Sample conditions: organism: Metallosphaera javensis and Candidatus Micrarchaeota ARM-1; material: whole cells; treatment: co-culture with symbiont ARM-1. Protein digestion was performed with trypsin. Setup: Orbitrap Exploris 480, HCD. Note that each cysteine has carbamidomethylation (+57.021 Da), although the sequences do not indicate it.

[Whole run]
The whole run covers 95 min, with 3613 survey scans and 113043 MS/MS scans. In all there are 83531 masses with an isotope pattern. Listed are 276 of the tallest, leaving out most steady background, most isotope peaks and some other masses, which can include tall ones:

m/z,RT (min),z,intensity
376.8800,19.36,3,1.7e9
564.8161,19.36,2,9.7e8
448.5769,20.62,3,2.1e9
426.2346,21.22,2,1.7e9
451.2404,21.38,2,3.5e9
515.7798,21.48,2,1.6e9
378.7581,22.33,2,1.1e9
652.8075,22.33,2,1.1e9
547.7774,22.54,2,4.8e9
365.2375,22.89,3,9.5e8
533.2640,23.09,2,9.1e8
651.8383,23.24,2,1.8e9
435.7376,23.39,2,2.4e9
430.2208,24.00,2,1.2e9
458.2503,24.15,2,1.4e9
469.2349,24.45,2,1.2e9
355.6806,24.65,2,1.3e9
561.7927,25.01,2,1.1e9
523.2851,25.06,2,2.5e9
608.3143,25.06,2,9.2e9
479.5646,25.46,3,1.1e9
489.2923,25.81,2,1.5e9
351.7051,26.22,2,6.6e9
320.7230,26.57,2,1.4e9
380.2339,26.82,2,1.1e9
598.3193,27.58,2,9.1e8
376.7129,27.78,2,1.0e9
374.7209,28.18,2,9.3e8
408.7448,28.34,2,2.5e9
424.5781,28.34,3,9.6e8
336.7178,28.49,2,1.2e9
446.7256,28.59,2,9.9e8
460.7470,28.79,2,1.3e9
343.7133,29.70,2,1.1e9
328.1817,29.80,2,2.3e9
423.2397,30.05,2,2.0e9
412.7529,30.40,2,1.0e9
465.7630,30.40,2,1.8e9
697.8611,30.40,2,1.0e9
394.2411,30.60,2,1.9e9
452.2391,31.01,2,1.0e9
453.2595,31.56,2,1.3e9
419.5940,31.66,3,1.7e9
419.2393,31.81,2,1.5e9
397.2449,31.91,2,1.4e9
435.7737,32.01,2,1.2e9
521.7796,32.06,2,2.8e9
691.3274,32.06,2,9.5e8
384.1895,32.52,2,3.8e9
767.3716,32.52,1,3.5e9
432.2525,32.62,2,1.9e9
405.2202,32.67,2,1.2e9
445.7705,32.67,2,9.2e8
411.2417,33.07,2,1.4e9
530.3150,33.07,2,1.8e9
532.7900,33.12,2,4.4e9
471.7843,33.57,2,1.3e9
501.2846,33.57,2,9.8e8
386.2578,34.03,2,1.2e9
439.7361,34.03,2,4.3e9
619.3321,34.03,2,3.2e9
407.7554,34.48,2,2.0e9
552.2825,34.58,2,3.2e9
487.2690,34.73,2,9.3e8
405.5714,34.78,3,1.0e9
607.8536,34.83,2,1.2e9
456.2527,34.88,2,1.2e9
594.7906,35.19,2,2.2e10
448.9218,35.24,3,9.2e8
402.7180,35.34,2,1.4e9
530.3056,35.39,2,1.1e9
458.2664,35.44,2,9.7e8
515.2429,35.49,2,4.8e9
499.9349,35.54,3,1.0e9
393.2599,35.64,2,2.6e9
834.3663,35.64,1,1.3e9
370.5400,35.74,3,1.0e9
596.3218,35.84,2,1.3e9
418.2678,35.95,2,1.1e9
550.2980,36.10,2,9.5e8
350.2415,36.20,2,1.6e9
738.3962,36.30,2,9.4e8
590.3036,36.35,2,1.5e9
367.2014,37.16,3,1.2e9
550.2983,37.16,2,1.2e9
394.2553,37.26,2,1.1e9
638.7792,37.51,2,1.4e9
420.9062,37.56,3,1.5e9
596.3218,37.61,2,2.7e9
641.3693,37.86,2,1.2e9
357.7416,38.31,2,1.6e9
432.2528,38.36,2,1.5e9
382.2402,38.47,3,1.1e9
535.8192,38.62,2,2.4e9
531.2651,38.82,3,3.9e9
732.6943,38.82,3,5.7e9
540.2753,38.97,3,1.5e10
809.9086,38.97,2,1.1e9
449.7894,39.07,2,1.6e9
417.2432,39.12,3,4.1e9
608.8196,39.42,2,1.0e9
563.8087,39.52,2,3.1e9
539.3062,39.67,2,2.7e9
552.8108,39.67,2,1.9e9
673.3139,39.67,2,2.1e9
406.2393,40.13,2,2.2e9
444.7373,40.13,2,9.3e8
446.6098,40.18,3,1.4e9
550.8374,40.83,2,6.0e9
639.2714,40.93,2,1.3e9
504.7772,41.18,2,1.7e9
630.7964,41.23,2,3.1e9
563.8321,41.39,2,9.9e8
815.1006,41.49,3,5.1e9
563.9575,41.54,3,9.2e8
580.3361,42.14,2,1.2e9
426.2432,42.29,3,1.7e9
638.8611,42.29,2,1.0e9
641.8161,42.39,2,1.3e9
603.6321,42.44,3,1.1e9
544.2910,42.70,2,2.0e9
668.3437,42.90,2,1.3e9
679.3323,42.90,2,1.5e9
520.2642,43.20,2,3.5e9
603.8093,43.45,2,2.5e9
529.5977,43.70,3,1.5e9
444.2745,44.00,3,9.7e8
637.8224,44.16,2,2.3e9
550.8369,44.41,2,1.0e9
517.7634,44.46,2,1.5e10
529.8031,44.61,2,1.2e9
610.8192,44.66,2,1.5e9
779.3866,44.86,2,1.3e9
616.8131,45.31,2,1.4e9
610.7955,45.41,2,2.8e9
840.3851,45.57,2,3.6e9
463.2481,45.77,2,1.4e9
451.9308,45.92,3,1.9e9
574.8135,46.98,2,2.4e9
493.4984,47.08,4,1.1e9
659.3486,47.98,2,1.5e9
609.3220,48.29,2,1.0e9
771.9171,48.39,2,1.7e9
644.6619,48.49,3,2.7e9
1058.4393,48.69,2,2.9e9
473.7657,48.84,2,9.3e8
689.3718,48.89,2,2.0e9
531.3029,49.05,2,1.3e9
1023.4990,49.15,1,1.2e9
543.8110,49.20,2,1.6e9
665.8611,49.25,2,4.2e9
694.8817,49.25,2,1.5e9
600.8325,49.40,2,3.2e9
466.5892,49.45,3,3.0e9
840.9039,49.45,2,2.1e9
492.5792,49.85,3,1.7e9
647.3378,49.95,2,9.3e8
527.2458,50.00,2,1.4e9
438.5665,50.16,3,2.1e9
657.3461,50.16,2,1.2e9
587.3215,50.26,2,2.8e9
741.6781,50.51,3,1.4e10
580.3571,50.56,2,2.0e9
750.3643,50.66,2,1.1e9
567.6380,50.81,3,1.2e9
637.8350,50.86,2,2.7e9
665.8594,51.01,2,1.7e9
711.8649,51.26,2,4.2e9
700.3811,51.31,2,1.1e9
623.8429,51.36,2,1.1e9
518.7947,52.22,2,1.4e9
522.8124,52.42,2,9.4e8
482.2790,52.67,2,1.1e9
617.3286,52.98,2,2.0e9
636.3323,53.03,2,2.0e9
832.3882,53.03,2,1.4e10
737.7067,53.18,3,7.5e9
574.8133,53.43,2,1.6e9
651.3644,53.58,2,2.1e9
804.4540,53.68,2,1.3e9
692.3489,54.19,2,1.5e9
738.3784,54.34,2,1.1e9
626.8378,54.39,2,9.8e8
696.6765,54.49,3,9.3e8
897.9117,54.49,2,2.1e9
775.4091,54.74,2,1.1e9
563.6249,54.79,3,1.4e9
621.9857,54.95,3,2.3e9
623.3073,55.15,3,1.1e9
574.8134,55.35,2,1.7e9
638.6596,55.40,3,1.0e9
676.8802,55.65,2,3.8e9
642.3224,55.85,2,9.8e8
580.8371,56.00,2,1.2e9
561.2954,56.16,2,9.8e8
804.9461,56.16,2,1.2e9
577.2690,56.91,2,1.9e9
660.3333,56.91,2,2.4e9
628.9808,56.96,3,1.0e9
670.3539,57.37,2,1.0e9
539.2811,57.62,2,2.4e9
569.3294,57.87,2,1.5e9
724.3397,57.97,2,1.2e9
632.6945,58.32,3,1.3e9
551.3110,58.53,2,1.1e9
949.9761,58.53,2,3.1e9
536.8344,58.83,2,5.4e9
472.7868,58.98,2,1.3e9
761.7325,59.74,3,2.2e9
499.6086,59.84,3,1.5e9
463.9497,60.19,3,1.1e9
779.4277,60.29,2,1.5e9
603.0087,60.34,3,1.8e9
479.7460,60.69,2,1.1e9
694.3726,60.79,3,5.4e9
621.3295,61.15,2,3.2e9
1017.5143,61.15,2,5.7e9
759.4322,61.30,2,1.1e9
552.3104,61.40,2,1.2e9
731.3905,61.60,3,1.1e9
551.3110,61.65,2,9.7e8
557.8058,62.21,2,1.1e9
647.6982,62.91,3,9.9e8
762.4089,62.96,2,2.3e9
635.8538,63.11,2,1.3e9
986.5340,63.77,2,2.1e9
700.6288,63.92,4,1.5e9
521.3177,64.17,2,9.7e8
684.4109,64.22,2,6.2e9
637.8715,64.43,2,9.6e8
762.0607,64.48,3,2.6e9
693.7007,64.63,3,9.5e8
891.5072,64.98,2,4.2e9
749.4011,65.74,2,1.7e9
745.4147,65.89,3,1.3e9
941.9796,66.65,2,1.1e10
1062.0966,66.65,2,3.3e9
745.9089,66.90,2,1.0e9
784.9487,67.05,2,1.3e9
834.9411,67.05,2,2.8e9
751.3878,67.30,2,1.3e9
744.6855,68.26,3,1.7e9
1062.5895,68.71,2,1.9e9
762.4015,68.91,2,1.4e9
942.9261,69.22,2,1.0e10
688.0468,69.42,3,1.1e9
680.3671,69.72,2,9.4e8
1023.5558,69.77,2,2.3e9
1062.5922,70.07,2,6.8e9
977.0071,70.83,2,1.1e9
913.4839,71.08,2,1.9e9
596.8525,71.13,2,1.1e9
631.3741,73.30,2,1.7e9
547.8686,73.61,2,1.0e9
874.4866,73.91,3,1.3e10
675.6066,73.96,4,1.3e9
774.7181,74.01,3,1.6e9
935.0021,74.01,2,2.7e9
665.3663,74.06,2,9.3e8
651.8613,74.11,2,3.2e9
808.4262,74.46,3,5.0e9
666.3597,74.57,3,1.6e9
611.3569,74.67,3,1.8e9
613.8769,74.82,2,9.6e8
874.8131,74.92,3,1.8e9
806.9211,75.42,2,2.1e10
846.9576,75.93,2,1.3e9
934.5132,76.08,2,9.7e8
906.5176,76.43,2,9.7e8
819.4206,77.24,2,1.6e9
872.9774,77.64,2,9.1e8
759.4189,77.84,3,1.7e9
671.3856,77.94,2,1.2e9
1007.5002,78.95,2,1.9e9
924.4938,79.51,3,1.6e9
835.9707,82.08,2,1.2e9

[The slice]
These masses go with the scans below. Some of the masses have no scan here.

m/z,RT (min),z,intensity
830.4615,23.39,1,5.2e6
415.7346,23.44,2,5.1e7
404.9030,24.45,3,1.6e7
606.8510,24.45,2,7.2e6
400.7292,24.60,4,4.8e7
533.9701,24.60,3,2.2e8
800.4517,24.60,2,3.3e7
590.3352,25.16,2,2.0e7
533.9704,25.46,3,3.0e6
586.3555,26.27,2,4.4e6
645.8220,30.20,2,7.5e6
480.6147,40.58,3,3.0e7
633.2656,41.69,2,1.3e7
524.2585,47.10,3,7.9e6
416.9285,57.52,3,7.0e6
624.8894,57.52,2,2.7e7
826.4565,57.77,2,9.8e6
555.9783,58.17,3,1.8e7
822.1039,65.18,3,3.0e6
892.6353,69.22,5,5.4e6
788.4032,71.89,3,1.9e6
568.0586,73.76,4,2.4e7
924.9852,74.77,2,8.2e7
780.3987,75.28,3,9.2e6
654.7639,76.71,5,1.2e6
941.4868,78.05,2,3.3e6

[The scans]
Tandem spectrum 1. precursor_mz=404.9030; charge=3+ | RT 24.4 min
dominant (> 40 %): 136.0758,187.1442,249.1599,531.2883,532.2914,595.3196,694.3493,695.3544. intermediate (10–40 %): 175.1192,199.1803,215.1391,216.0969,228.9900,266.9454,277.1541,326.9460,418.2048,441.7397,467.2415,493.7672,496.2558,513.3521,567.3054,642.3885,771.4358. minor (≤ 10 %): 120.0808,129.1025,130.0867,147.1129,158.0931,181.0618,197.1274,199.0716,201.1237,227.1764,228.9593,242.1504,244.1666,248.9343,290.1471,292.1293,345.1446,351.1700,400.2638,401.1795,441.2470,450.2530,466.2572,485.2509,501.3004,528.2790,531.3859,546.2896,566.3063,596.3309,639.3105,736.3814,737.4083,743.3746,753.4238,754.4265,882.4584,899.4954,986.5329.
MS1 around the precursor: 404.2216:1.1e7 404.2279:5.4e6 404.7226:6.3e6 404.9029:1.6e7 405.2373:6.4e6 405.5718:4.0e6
Best hit: not identified

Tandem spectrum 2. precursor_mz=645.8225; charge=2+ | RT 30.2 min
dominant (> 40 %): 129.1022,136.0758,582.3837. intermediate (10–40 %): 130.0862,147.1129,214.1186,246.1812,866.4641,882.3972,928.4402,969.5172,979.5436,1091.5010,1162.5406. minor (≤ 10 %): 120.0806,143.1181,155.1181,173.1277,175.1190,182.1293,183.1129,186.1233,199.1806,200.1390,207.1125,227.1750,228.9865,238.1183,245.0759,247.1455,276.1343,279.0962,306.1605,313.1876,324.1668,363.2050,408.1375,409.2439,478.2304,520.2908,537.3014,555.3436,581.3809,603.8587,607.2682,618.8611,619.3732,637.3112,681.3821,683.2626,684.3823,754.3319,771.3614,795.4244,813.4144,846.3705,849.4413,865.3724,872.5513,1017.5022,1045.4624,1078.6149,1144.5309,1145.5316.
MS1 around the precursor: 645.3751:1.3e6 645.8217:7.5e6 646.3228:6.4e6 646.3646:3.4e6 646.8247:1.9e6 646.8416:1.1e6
Best hit: KAYDEFQYVK
Reliability: secure
Assigned peaks:
120.0806,Imm-F
129.1022,y1-H2O
130.0862,y1-NH3
136.0758,Imm-Y
147.1129,y1
182.1293,b2-H2O
183.1129,b2-NH3
200.1390,b2
245.0759,internal DE
246.1812,y2
276.1343,internal FQ
279.0962,internal YD
363.2050,b3
408.1375,internal YDE
409.2439,y3
478.2304,b4
537.3014,y4
607.2682,b5
637.3112,p-NH3++
754.3319,b6
813.4144,y6
865.3724,b7-NH3
882.3972,b7
928.4402,y7
1045.4624,b8
1091.5010,y8
1144.5309,b9
1145.5316,b9 13C
1162.5406,y9
Probable second peptide in the scan: VNVLANVNHVGR, 2+, precursor 646.36. Ions: y1 175.1190, b2 214.1186, b3 313.1876, y6 681.3821, y7 795.4244, y8 866.4641, y9 979.5436, y10 1078.6149

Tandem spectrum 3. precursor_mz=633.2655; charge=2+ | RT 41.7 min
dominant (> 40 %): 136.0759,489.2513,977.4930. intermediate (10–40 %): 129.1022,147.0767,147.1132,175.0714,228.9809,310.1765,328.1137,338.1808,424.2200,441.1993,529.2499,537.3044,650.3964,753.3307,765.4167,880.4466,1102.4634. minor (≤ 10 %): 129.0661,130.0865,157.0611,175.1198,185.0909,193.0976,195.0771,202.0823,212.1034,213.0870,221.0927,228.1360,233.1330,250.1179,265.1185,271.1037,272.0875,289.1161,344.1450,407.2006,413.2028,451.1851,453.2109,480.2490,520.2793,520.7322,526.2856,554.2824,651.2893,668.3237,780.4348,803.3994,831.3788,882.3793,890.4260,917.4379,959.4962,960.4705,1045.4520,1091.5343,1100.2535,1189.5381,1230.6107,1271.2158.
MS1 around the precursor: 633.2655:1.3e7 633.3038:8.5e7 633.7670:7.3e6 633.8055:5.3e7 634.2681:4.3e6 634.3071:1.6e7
Best hit: YGYENWDYR
Reliability: secure
Assigned peaks:
136.0759,Imm-Y
175.1198,y1
193.0976,a2
221.0927,b2
338.1808,y2
453.2109,y3
753.3307,y5
882.3793,y6
1045.4520,y7
1102.4634,y8

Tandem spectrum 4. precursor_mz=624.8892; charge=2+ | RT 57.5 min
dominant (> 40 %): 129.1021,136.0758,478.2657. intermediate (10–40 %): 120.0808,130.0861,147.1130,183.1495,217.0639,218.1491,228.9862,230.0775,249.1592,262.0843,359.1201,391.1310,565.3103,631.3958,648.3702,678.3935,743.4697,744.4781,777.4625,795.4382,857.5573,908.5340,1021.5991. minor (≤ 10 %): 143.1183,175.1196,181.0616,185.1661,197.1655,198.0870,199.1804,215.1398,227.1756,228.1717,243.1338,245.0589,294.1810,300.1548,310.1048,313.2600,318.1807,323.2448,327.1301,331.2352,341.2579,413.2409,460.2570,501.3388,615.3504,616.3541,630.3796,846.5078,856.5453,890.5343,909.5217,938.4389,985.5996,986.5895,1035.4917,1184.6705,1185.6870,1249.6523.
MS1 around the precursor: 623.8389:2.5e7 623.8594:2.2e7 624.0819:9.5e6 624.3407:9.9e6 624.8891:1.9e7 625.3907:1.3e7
Best hit: KVILFGIPSFK
Reliability: secure
Assigned peaks:
120.0808,Imm-F
129.1021,y1-H2O
130.0861,y1-NH3
147.1130,y1
228.1717,b2
294.1810,y2
313.2600,a3
318.1807,internal LFG
323.2448,b3-H2O
341.2579,b3
460.2570,y4-H2O
478.2657,y4
648.3702,y6
795.4382,y7
908.5340,y8
1021.5991,y9

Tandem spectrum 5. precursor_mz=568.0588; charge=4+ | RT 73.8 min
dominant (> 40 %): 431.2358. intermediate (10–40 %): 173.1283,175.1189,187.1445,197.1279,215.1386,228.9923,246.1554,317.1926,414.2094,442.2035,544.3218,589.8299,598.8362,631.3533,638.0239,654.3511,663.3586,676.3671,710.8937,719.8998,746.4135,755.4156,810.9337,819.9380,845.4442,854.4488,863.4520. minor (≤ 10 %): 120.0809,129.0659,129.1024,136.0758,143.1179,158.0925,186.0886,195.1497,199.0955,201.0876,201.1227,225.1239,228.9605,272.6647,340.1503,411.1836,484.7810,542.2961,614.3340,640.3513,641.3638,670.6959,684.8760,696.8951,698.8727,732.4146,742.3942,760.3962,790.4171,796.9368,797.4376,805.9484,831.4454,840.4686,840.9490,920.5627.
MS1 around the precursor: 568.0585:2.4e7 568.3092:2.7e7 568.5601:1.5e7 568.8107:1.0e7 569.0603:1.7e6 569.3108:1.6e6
Best hit: EIDALQK[+14.0157]LRDEIAESLNAAR
Reliability: uncertain
Alternative assignments: EIDALQKLRD[+14.0157]EIAESLNAAR [outside chance]; EIDALQKLR[+14.0157]DEIAESLNAAR [outside chance]
These differ only in where the modification sits.
Assigned peaks for the first candidate:
158.0925,y1-NH3
173.1283,internal SL-CO
175.1189,y1
186.0886,internal NA
201.0876,internal AE
201.1227,internal SL
215.1386,a2
225.1239,b2-H2O
246.1554,y2
272.6647,y5++
317.1926,y3
340.1503,b3-H2O
411.1836,b4-H2O
414.2094,y4-NH3
431.2358,y4
544.3218,y5
589.8299,b10-H2O++
598.8362,b10++
631.3533,y6
638.0239,y17+++
654.3511,b11-H2O++
663.3586,b11++
676.3671,y18+++
710.8937,b12-H2O++
719.8998,b12++
742.3942,y7-H2O
746.4135,b13-H2O++
755.4156,b13++
760.3962,y7
810.9337,b14-H2O++
819.9380,b14++
854.4488,b15-H2O++
863.4520,b15++

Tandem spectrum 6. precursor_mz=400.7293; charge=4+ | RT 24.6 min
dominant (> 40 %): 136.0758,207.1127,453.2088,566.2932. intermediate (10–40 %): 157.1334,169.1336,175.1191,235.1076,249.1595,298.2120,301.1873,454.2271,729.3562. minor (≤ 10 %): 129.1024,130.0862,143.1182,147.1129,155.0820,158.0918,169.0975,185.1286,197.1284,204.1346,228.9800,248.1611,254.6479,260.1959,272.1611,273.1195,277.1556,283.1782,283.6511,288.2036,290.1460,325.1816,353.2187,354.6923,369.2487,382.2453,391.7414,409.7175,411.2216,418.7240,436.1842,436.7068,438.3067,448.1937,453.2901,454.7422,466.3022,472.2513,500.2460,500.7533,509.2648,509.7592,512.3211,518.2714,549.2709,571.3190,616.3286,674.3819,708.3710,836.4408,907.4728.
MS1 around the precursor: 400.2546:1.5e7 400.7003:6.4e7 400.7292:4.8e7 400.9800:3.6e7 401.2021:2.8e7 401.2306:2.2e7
Best hit: ALIAPVQAGAHVSHTK
Reliability: secure
Assigned peaks:
129.1024,y1-H2O
130.0862,y1-NH3
147.1129,y1
157.1334,a2
158.0918,y4+++
185.1286,b2
248.1611,y2
277.1556,y5-H2O++
298.2120,b3
354.6923,y6++
369.2487,b4
409.7175,y8-H2O++
411.2216,y12+++
418.7240,y8++
438.3067,a5
466.3022,b5
472.2513,y4
509.2648,y10-H2O++
509.7592,y10-NH3++
518.2714,y10++
571.3190,y5
616.3286,y12++
708.3710,y6
836.4408,y8
907.4728,y9

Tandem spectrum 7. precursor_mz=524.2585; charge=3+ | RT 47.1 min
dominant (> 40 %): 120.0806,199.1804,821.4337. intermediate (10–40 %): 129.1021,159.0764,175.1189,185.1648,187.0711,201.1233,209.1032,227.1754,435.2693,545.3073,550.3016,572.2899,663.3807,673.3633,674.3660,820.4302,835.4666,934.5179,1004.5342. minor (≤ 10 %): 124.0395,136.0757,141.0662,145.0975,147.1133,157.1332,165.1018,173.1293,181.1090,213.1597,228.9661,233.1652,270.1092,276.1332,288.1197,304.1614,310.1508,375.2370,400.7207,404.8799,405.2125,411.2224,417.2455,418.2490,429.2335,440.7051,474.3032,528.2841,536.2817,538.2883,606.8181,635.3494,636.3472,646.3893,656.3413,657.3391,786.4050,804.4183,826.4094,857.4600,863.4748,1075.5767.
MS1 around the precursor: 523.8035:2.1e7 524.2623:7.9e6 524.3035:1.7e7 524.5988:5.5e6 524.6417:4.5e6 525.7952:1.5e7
Best hit: GETAHAFGHLDFIR
Reliability: probable
Assigned peaks:
120.0806,Imm-F
159.0764,a2
175.1189,y1
187.0711,b2
270.1092,b3-H2O
276.1332,internal AFG
288.1197,b3
310.1508,internal TAH
400.7207,y6++
418.2490,y3-NH3
429.2335,y7++
435.2693,y3
538.2883,y9++
550.3016,y4
606.8181,y10++
663.3807,y5
857.4600,y7
1004.5342,y8
1075.5767,y9

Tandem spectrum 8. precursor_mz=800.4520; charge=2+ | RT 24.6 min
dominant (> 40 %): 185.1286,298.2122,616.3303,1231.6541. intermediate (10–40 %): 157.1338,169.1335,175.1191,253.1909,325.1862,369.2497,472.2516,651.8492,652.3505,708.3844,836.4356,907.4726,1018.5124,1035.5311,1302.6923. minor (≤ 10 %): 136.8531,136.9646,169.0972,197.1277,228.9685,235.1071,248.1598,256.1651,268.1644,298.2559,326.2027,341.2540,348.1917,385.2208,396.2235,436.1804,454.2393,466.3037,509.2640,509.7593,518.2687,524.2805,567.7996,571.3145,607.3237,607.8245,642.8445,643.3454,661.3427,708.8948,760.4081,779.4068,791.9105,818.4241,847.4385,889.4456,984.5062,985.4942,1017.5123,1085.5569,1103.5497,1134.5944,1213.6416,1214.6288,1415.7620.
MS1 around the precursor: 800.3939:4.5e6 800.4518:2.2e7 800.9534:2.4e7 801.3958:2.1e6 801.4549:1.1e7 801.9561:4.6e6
The same neutral mass as scan 6, in a different charge state and at about the same time. The peaks in common include scan 6's y2, y4, y5, y6, y8, y9, y10++ and y12++.
Best hit: ALIAPVQAGAHVSHTK
Reliability: secure
Assigned peaks:
157.1338,a2
169.0972,internal AP
169.1335,internal PV-CO
185.1286,b2
197.1277,internal PV
248.1598,y2
268.1644,internal APV
298.2122,b3
325.1862,internal PVQ
341.2540,a4
369.2497,b4
385.2208,y3
396.2235,internal APVQ
454.2393,y9++
466.3037,b5
472.2516,y4
509.2640,y10-H2O++
509.7593,y10-NH3++
518.2687,y10++
524.2805,internal PVQAGA
567.7996,y11++
571.3145,y5
607.3237,y12-H2O++
607.8245,y12-NH3++
616.3303,y12++
642.8445,y13-H2O++
643.3454,y13-H2O++ 13C
651.8492,y13++
652.3505,y13++ 13C
708.3844,y6
779.4068,y7
818.4241,y8-H2O
836.4356,y8
907.4726,y9
1017.5123,y10-H2O
1018.5124,y10-NH3
1035.5311,y10
1134.5944,y11
1213.6416,y12-H2O
1214.6288,y12-NH3
1231.6541,y12
1302.6923,y13
1415.7620,y14

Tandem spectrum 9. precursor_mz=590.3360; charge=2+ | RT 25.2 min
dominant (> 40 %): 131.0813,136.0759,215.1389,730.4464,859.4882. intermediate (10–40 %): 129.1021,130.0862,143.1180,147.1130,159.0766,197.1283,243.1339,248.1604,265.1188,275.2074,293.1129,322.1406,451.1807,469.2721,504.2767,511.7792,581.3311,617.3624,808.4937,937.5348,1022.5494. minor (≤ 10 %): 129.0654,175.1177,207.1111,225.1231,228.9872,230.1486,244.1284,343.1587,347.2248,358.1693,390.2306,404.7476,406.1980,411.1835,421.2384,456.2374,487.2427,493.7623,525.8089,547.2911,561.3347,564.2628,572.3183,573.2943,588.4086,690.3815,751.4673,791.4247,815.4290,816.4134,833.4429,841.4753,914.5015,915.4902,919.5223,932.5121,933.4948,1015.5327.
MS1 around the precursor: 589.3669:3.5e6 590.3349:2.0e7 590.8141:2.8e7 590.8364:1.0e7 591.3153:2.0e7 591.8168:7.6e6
Best hit: EIEGYK[+14.0157]VVTK
Reliability: probable
Assigned peaks:
129.1021,y1-H2O
130.0862,y1-NH3
136.0759,Imm-Y
147.1130,y1
215.1389,a2
225.1231,b2-H2O
230.1486,y2-H2O
243.1339,b2
248.1604,y2
347.2248,y3
404.7476,y7++
411.1835,b4-H2O
469.2721,y8++
525.8089,y9++
581.3311,p-H2O++
588.4086,y5
751.4673,y6
808.4937,y7
815.4290,b7-H2O
816.4134,b7-NH3
833.4429,b7
914.5015,b8-H2O
915.4902,b8-NH3
919.5223,y8-H2O
932.5121,b8
937.5348,y8
1015.5327,b9-H2O

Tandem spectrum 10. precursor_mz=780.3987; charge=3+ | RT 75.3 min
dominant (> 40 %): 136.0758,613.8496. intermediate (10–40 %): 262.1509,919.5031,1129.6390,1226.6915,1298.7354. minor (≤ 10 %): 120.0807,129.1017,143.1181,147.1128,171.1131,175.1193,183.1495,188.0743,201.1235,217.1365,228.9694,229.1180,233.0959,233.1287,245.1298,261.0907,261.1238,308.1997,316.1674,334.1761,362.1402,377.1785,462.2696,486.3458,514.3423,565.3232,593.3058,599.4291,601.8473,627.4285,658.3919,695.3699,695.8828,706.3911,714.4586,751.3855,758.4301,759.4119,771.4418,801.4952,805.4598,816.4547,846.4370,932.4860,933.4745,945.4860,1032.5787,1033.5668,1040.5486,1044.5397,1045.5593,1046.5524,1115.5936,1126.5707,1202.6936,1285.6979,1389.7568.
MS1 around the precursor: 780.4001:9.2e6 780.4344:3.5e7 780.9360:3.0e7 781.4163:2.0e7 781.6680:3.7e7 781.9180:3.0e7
Best hit: unknown

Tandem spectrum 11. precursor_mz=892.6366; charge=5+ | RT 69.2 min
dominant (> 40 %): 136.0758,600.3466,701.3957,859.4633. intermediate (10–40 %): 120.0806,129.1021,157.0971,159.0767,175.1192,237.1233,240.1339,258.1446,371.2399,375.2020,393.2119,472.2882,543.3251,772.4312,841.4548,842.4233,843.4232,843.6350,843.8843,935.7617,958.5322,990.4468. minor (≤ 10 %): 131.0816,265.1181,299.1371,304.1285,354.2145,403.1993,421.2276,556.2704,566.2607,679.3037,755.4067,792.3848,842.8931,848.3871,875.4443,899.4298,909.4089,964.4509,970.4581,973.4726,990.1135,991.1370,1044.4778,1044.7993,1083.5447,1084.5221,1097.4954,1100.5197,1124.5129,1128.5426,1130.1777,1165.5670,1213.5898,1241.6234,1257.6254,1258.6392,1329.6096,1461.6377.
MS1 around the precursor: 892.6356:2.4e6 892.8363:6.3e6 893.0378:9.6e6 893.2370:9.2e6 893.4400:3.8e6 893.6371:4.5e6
Best hit: VGTYYGCQMLRPEQIMGFESAYKPHSLEDLVSATGATPVR
Reliability: probable
Assigned peaks:
120.0806,Imm-F
129.1021,a2
131.0816,internal GT-CO
136.0758,Imm-Y
157.0971,b2
159.0767,internal GT
175.1192,y1
237.1233,internal TY-CO
240.1339,b3-H2O
258.1446,b3
265.1181,internal TY
354.2145,y3-NH3
371.2399,y3
403.1993,b4-H2O
421.2276,y9-H2O++
472.2882,y4
543.3251,y5
566.2607,b5-H2O
600.3466,y6
679.3037,internal PHSLED
701.3957,y7
755.4067,y8-NH3
772.4312,y8
841.4548,y9-H2O
859.4633,y9
958.5322,y10
964.4509,b16++
1130.1777,b29+++
1257.6254,y24-H2O++
1329.6096,b11

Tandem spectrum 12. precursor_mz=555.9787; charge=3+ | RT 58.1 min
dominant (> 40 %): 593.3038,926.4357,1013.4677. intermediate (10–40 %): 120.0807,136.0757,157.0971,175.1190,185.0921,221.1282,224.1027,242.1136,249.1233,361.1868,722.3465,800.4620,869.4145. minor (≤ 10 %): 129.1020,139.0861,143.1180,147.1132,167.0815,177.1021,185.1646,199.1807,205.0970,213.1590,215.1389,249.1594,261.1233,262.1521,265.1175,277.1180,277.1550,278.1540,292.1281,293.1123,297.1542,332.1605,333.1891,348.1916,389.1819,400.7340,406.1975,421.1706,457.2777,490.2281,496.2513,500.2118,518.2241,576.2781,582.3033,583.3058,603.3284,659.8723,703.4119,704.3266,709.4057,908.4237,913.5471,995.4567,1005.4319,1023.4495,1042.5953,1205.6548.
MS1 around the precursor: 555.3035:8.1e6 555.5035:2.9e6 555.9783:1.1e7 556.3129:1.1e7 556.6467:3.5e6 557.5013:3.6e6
Best hit: not identified

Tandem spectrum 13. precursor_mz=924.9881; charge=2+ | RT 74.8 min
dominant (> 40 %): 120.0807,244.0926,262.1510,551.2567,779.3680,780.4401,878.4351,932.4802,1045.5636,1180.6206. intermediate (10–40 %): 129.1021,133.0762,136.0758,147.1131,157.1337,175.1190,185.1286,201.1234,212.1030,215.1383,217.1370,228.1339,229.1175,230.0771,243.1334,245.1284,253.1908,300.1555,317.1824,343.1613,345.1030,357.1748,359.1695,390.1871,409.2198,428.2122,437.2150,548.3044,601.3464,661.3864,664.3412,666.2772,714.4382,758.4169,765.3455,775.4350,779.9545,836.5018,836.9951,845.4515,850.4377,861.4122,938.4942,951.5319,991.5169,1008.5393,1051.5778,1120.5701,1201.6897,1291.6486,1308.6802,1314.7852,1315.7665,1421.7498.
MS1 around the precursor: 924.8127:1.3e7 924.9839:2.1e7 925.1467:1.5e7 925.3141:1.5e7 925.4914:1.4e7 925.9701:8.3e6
Best hit: ALDQLQELYNLSNSLK
Reliability: secure
Assigned peaks:
129.1021,y1-H2O
136.0758,Imm-Y
147.1131,y1
157.1337,a2
185.1286,b2
300.1555,b3
357.1748,internal LDQ
428.2122,b4
548.3044,y5
661.3864,y6
775.4350,y7
938.4942,y8
1051.5778,y9
1180.6206,y10
1291.6486,y11-NH3
1308.6802,y11

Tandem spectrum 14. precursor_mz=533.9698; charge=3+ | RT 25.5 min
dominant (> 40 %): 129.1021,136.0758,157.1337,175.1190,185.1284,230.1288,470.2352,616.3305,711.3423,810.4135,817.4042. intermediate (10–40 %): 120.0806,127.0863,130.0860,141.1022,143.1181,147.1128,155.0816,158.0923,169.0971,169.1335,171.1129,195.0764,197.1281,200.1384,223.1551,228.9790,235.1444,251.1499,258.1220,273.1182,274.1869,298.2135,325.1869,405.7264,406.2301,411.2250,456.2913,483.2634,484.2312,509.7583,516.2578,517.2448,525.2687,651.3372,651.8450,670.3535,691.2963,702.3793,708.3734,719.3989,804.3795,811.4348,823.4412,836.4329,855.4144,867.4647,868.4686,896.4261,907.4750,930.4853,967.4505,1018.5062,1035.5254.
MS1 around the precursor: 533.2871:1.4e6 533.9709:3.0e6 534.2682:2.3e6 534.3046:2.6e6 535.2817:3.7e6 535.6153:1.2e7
Same neutral mass as scan 6, in a different charge state. Shared peaks include that scan's b2, b3, y1, y6, y8, y9 and y12++.
Best hit: ALIAPVQAGAHVSHTK
Reliability: secure
Assigned peaks:
129.1021,y1-H2O
130.0860,y1-NH3
147.1128,y1
157.1337,a2
185.1284,b2
298.2135,b3
325.1869,internal PVQ
509.7583,y10-NH3++
616.3305,y12++
651.8450,y13++
708.3734,y6
836.4329,y8
907.4750,y9
1018.5062,y10-NH3
1035.5254,y10

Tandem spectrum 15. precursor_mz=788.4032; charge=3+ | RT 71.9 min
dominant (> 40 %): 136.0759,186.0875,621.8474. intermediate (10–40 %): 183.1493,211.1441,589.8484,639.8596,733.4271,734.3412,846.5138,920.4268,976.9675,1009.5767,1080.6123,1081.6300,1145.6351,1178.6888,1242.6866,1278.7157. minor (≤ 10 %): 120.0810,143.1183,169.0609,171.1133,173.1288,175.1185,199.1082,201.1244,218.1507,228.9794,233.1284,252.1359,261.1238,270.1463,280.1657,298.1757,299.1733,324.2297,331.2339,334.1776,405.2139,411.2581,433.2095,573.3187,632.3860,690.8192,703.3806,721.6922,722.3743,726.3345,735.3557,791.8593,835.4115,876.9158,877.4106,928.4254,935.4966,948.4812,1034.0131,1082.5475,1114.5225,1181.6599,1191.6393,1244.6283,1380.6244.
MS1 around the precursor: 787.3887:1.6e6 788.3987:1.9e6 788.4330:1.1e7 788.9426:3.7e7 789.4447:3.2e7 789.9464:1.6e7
Best hit: LSPILSGIMAHESVGHPFEADR
Reliability: probable
Assigned peaks:
120.0810,Imm-F
173.1288,a2
175.1185,y1
201.1244,b2
280.1657,b3-H2O
298.1757,b3
411.2581,b4
690.8192,y12++
721.6922,y20+++
726.3345,y13++
734.3412,y6
791.8593,y14++
876.9158,y16++
877.4106,y16++ 13C
920.4268,y17++
928.4254,y8
976.9675,y18++
1114.5225,y10
1380.6244,y12

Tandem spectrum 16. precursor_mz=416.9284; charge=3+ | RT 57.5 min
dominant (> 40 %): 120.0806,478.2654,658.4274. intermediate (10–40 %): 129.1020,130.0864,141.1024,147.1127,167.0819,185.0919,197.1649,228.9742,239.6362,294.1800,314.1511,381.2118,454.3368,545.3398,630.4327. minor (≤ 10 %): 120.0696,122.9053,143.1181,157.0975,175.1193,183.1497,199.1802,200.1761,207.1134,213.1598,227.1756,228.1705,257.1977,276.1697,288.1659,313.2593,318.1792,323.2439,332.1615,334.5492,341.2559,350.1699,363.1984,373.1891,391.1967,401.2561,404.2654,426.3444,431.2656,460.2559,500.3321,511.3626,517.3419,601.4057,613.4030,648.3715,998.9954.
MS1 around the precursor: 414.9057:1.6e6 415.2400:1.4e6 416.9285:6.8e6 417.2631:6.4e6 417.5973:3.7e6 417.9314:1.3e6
The same neutral mass as scan 4, in a different charge state and at about the same time. Recurring here: that scan's b2, b3, y1, y2, y4 and y6.
Best hit: KVILFGIPSFK
Reliability: secure
Assigned peaks:
120.0806,Imm-F
129.1020,y1-H2O
130.0864,y1-NH3
147.1127,y1
157.0975,internal PS-CO
167.0819,internal PS-H2O
185.0919,internal PS
199.1802,internal IL-CO
200.1761,a2
213.1598,internal VI
227.1756,internal IL
228.1705,b2
239.6362,y4++
276.1697,y2-H2O
294.1800,y2
313.2593,a3
314.1511,internal PSF-H2O
318.1792,internal LFG
323.2439,b3-H2O
332.1615,internal PSF
341.2559,b3
363.1984,y3-H2O
381.2118,y3
426.3444,a4
431.2656,internal ILFG
454.3368,b4
460.2559,y4-H2O
478.2654,y4
601.4057,b5
630.4327,a6
648.3715,y6
658.4274,b6

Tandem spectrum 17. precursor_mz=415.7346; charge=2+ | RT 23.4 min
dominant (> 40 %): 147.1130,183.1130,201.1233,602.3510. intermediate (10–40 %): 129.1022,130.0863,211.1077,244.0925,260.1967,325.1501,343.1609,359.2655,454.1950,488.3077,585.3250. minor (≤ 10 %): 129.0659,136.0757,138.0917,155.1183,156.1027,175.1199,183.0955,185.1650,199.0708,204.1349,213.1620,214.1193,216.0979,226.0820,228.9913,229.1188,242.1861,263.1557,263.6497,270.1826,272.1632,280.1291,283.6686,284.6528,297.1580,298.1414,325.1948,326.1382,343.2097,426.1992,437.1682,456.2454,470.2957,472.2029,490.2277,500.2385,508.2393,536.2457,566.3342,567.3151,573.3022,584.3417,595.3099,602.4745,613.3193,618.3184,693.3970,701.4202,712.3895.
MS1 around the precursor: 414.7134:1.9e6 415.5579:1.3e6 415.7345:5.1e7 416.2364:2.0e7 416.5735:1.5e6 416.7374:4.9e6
Best hit: EVNEVLK
Reliability: secure
Assigned peaks:
129.1022,y1-H2O
130.0863,y1-NH3
147.1130,y1
185.1650,internal VL-CO
201.1233,a2
211.1077,b2-H2O
213.1620,internal VL
214.1193,internal VN
216.0979,internal NE-CO
226.0820,internal NE-H2O
229.1188,b2
242.1861,y2-H2O
244.0925,internal NE
260.1967,y2
325.1501,b3-H2O
326.1382,b3-NH3
343.1609,b3
359.2655,y3
454.1950,b4-H2O
456.2454,internal NEVL
470.2957,y4-H2O
472.2029,b4
488.3077,y4
584.3417,y5-H2O
585.3250,y5-NH3
602.3510,y5
701.4202,y6

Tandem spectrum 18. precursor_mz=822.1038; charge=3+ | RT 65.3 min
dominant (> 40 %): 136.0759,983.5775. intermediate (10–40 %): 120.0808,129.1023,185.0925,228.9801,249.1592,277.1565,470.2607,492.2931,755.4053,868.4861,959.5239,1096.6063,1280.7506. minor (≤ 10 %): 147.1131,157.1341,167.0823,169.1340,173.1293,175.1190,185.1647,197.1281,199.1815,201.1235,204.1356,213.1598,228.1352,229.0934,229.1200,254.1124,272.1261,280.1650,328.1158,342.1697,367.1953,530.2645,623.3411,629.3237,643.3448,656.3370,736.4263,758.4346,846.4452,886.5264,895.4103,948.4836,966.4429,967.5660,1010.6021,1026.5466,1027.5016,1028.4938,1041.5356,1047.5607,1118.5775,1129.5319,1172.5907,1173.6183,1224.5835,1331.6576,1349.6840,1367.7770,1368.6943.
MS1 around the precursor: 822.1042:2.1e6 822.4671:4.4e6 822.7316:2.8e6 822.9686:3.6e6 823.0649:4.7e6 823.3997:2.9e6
Best hit: REEIAGVIVEPVMGNMGVIPPEK
Reliability: probable
Assigned peaks:
129.1023,y1-H2O
147.1131,y1
228.1352,internal AGV
470.2607,y4
656.3370,b6
755.4053,b7
846.4452,y16-H2O++
868.4861,b8
967.5660,b9
1041.5356,y10
1096.6063,b10
1172.5907,y11
1368.6943,y13
Probable second peptide in the scan: LYSPSIPPSDLLLTK, 2+, precursor 822.47. Ions: b2 277.1565, y8 886.5264, y9 983.5775, y12 1280.7506, y13 1367.7770

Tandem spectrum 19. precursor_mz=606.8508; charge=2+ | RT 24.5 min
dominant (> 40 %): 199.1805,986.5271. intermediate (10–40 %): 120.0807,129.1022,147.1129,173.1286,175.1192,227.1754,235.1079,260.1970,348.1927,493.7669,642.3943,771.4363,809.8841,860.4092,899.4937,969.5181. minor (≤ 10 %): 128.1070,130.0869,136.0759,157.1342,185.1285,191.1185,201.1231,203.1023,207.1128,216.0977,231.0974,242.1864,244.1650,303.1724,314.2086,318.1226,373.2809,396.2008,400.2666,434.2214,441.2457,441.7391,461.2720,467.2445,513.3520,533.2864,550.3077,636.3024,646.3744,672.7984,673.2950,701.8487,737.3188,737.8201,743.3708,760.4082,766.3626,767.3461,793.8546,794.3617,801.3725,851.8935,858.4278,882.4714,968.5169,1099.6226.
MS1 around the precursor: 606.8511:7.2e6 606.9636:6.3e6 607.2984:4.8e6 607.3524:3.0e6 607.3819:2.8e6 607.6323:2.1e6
Best hit: no confident match

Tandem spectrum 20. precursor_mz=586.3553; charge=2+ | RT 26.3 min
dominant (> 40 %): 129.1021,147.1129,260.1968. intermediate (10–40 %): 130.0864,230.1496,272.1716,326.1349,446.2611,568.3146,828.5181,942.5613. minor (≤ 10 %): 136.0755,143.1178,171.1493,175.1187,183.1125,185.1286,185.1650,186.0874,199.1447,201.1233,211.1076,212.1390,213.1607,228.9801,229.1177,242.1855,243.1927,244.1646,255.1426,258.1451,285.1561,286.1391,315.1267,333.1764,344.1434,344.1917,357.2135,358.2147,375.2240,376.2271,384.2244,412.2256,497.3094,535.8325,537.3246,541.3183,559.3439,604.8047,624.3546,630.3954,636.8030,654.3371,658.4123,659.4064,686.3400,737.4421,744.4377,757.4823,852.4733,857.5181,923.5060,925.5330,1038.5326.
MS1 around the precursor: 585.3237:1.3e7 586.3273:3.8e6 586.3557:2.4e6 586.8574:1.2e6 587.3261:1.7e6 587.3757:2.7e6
Best hit: TKNAVVILGEK
Reliability: secure
Assigned peaks:
129.1021,y1-H2O
130.0864,y1-NH3
147.1129,y1
212.1390,b2-H2O
230.1496,b2
258.1451,y2-H2O
285.1561,internal NAV
333.1764,y3
344.1917,b3
384.2244,internal NAVV
446.2611,y4
535.8325,y10++
559.3439,y5
658.4123,y6
757.4823,y7
828.5181,y8
925.5330,y9-NH3
942.5613,y9

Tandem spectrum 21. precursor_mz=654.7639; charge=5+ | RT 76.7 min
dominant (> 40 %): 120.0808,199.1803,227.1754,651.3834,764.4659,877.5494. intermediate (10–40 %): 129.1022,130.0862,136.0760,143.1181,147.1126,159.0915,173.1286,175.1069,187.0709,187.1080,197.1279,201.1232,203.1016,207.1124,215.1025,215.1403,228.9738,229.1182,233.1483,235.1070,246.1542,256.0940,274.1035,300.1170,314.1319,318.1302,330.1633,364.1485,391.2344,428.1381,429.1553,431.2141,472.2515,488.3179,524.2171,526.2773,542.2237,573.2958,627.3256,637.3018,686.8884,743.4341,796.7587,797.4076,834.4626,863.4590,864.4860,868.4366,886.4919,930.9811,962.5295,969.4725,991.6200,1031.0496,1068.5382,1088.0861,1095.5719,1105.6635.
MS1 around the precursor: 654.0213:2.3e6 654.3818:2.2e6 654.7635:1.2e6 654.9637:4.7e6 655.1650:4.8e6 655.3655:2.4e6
Best hit: unknown

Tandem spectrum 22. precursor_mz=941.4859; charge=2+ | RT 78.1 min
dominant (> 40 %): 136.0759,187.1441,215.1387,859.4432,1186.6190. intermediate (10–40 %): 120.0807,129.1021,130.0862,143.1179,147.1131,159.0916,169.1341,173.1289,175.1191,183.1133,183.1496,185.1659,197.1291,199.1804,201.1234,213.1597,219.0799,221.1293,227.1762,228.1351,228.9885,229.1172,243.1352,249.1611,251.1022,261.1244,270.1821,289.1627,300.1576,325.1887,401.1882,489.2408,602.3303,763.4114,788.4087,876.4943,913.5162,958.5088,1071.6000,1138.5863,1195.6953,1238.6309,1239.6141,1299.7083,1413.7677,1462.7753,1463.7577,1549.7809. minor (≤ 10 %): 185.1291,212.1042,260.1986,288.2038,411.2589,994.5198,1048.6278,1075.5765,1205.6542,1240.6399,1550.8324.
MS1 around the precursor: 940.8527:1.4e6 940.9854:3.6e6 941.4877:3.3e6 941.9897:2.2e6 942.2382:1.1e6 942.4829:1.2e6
Best hit: LSMSYIDLVAWLAENR via the M+1 peak
Reliability: secure
Assigned peaks:
136.0759,Imm-Y
159.0916,Imm-W
173.1289,a2
175.1191,y1
183.1133,b2-H2O
185.1291,internal LA
185.1659,internal LV-CO
201.1234,b2
213.1597,internal LV
219.0799,internal SM
229.1172,internal ID
251.1022,internal SY
289.1627,y2
401.1882,b4-H2O
489.2408,y4
602.3303,y5
788.4087,y6
859.4432,y7
958.5088,y8
1071.6000,y9
1186.6190,y10
1299.7083,y11
1462.7753,y12
1463.7577,b13
1549.7809,y13

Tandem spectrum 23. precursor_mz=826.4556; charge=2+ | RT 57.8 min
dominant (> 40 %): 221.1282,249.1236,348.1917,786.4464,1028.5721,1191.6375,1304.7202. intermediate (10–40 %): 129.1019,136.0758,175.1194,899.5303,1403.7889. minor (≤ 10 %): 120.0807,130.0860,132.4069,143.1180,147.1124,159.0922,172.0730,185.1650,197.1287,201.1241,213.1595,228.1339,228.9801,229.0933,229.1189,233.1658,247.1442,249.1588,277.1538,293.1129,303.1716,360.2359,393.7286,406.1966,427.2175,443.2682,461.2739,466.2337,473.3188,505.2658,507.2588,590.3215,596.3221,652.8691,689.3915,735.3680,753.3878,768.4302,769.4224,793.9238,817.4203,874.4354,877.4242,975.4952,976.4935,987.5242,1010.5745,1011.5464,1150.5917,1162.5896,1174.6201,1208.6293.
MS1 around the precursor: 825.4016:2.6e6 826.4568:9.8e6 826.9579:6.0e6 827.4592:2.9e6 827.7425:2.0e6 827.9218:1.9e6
Best hit: no peptide assigned

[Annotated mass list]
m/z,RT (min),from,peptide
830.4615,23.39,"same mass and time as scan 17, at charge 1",EVNEVLK
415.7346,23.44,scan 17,EVNEVLK
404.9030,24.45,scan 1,not assigned
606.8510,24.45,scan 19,not assigned
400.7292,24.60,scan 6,ALIAPVQAGAHVSHTK
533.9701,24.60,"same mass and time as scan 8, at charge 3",ALIAPVQAGAHVSHTK
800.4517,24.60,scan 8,ALIAPVQAGAHVSHTK
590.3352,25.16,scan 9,EIEGYK[+14.0157]VVTK
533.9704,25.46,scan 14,ALIAPVQAGAHVSHTK
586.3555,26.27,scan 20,TKNAVVILGEK
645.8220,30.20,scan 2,KAYDEFQYVK
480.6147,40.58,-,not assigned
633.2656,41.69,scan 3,YGYENWDYR
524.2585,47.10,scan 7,GETAHAFGHLDFIR
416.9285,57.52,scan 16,KVILFGIPSFK
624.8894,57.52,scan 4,KVILFGIPSFK
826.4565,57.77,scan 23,not assigned
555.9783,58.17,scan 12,not assigned
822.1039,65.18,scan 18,REEIAGVIVEPVMGNMGVIPPEK
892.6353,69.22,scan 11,VGTYYGCQMLRPEQIMGFESAYKPHSLEDLVSATGATPVR
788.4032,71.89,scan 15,LSPILSGIMAHESVGHPFEADR
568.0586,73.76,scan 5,EIDALQK[+14.0157]LRDEIAESLNAAR (only a guess)
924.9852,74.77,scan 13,ALDQLQELYNLSNSLK
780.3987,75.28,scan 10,not assigned
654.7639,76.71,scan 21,not assigned
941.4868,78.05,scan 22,LSMSYIDLVAWLAENR via the M+1 peak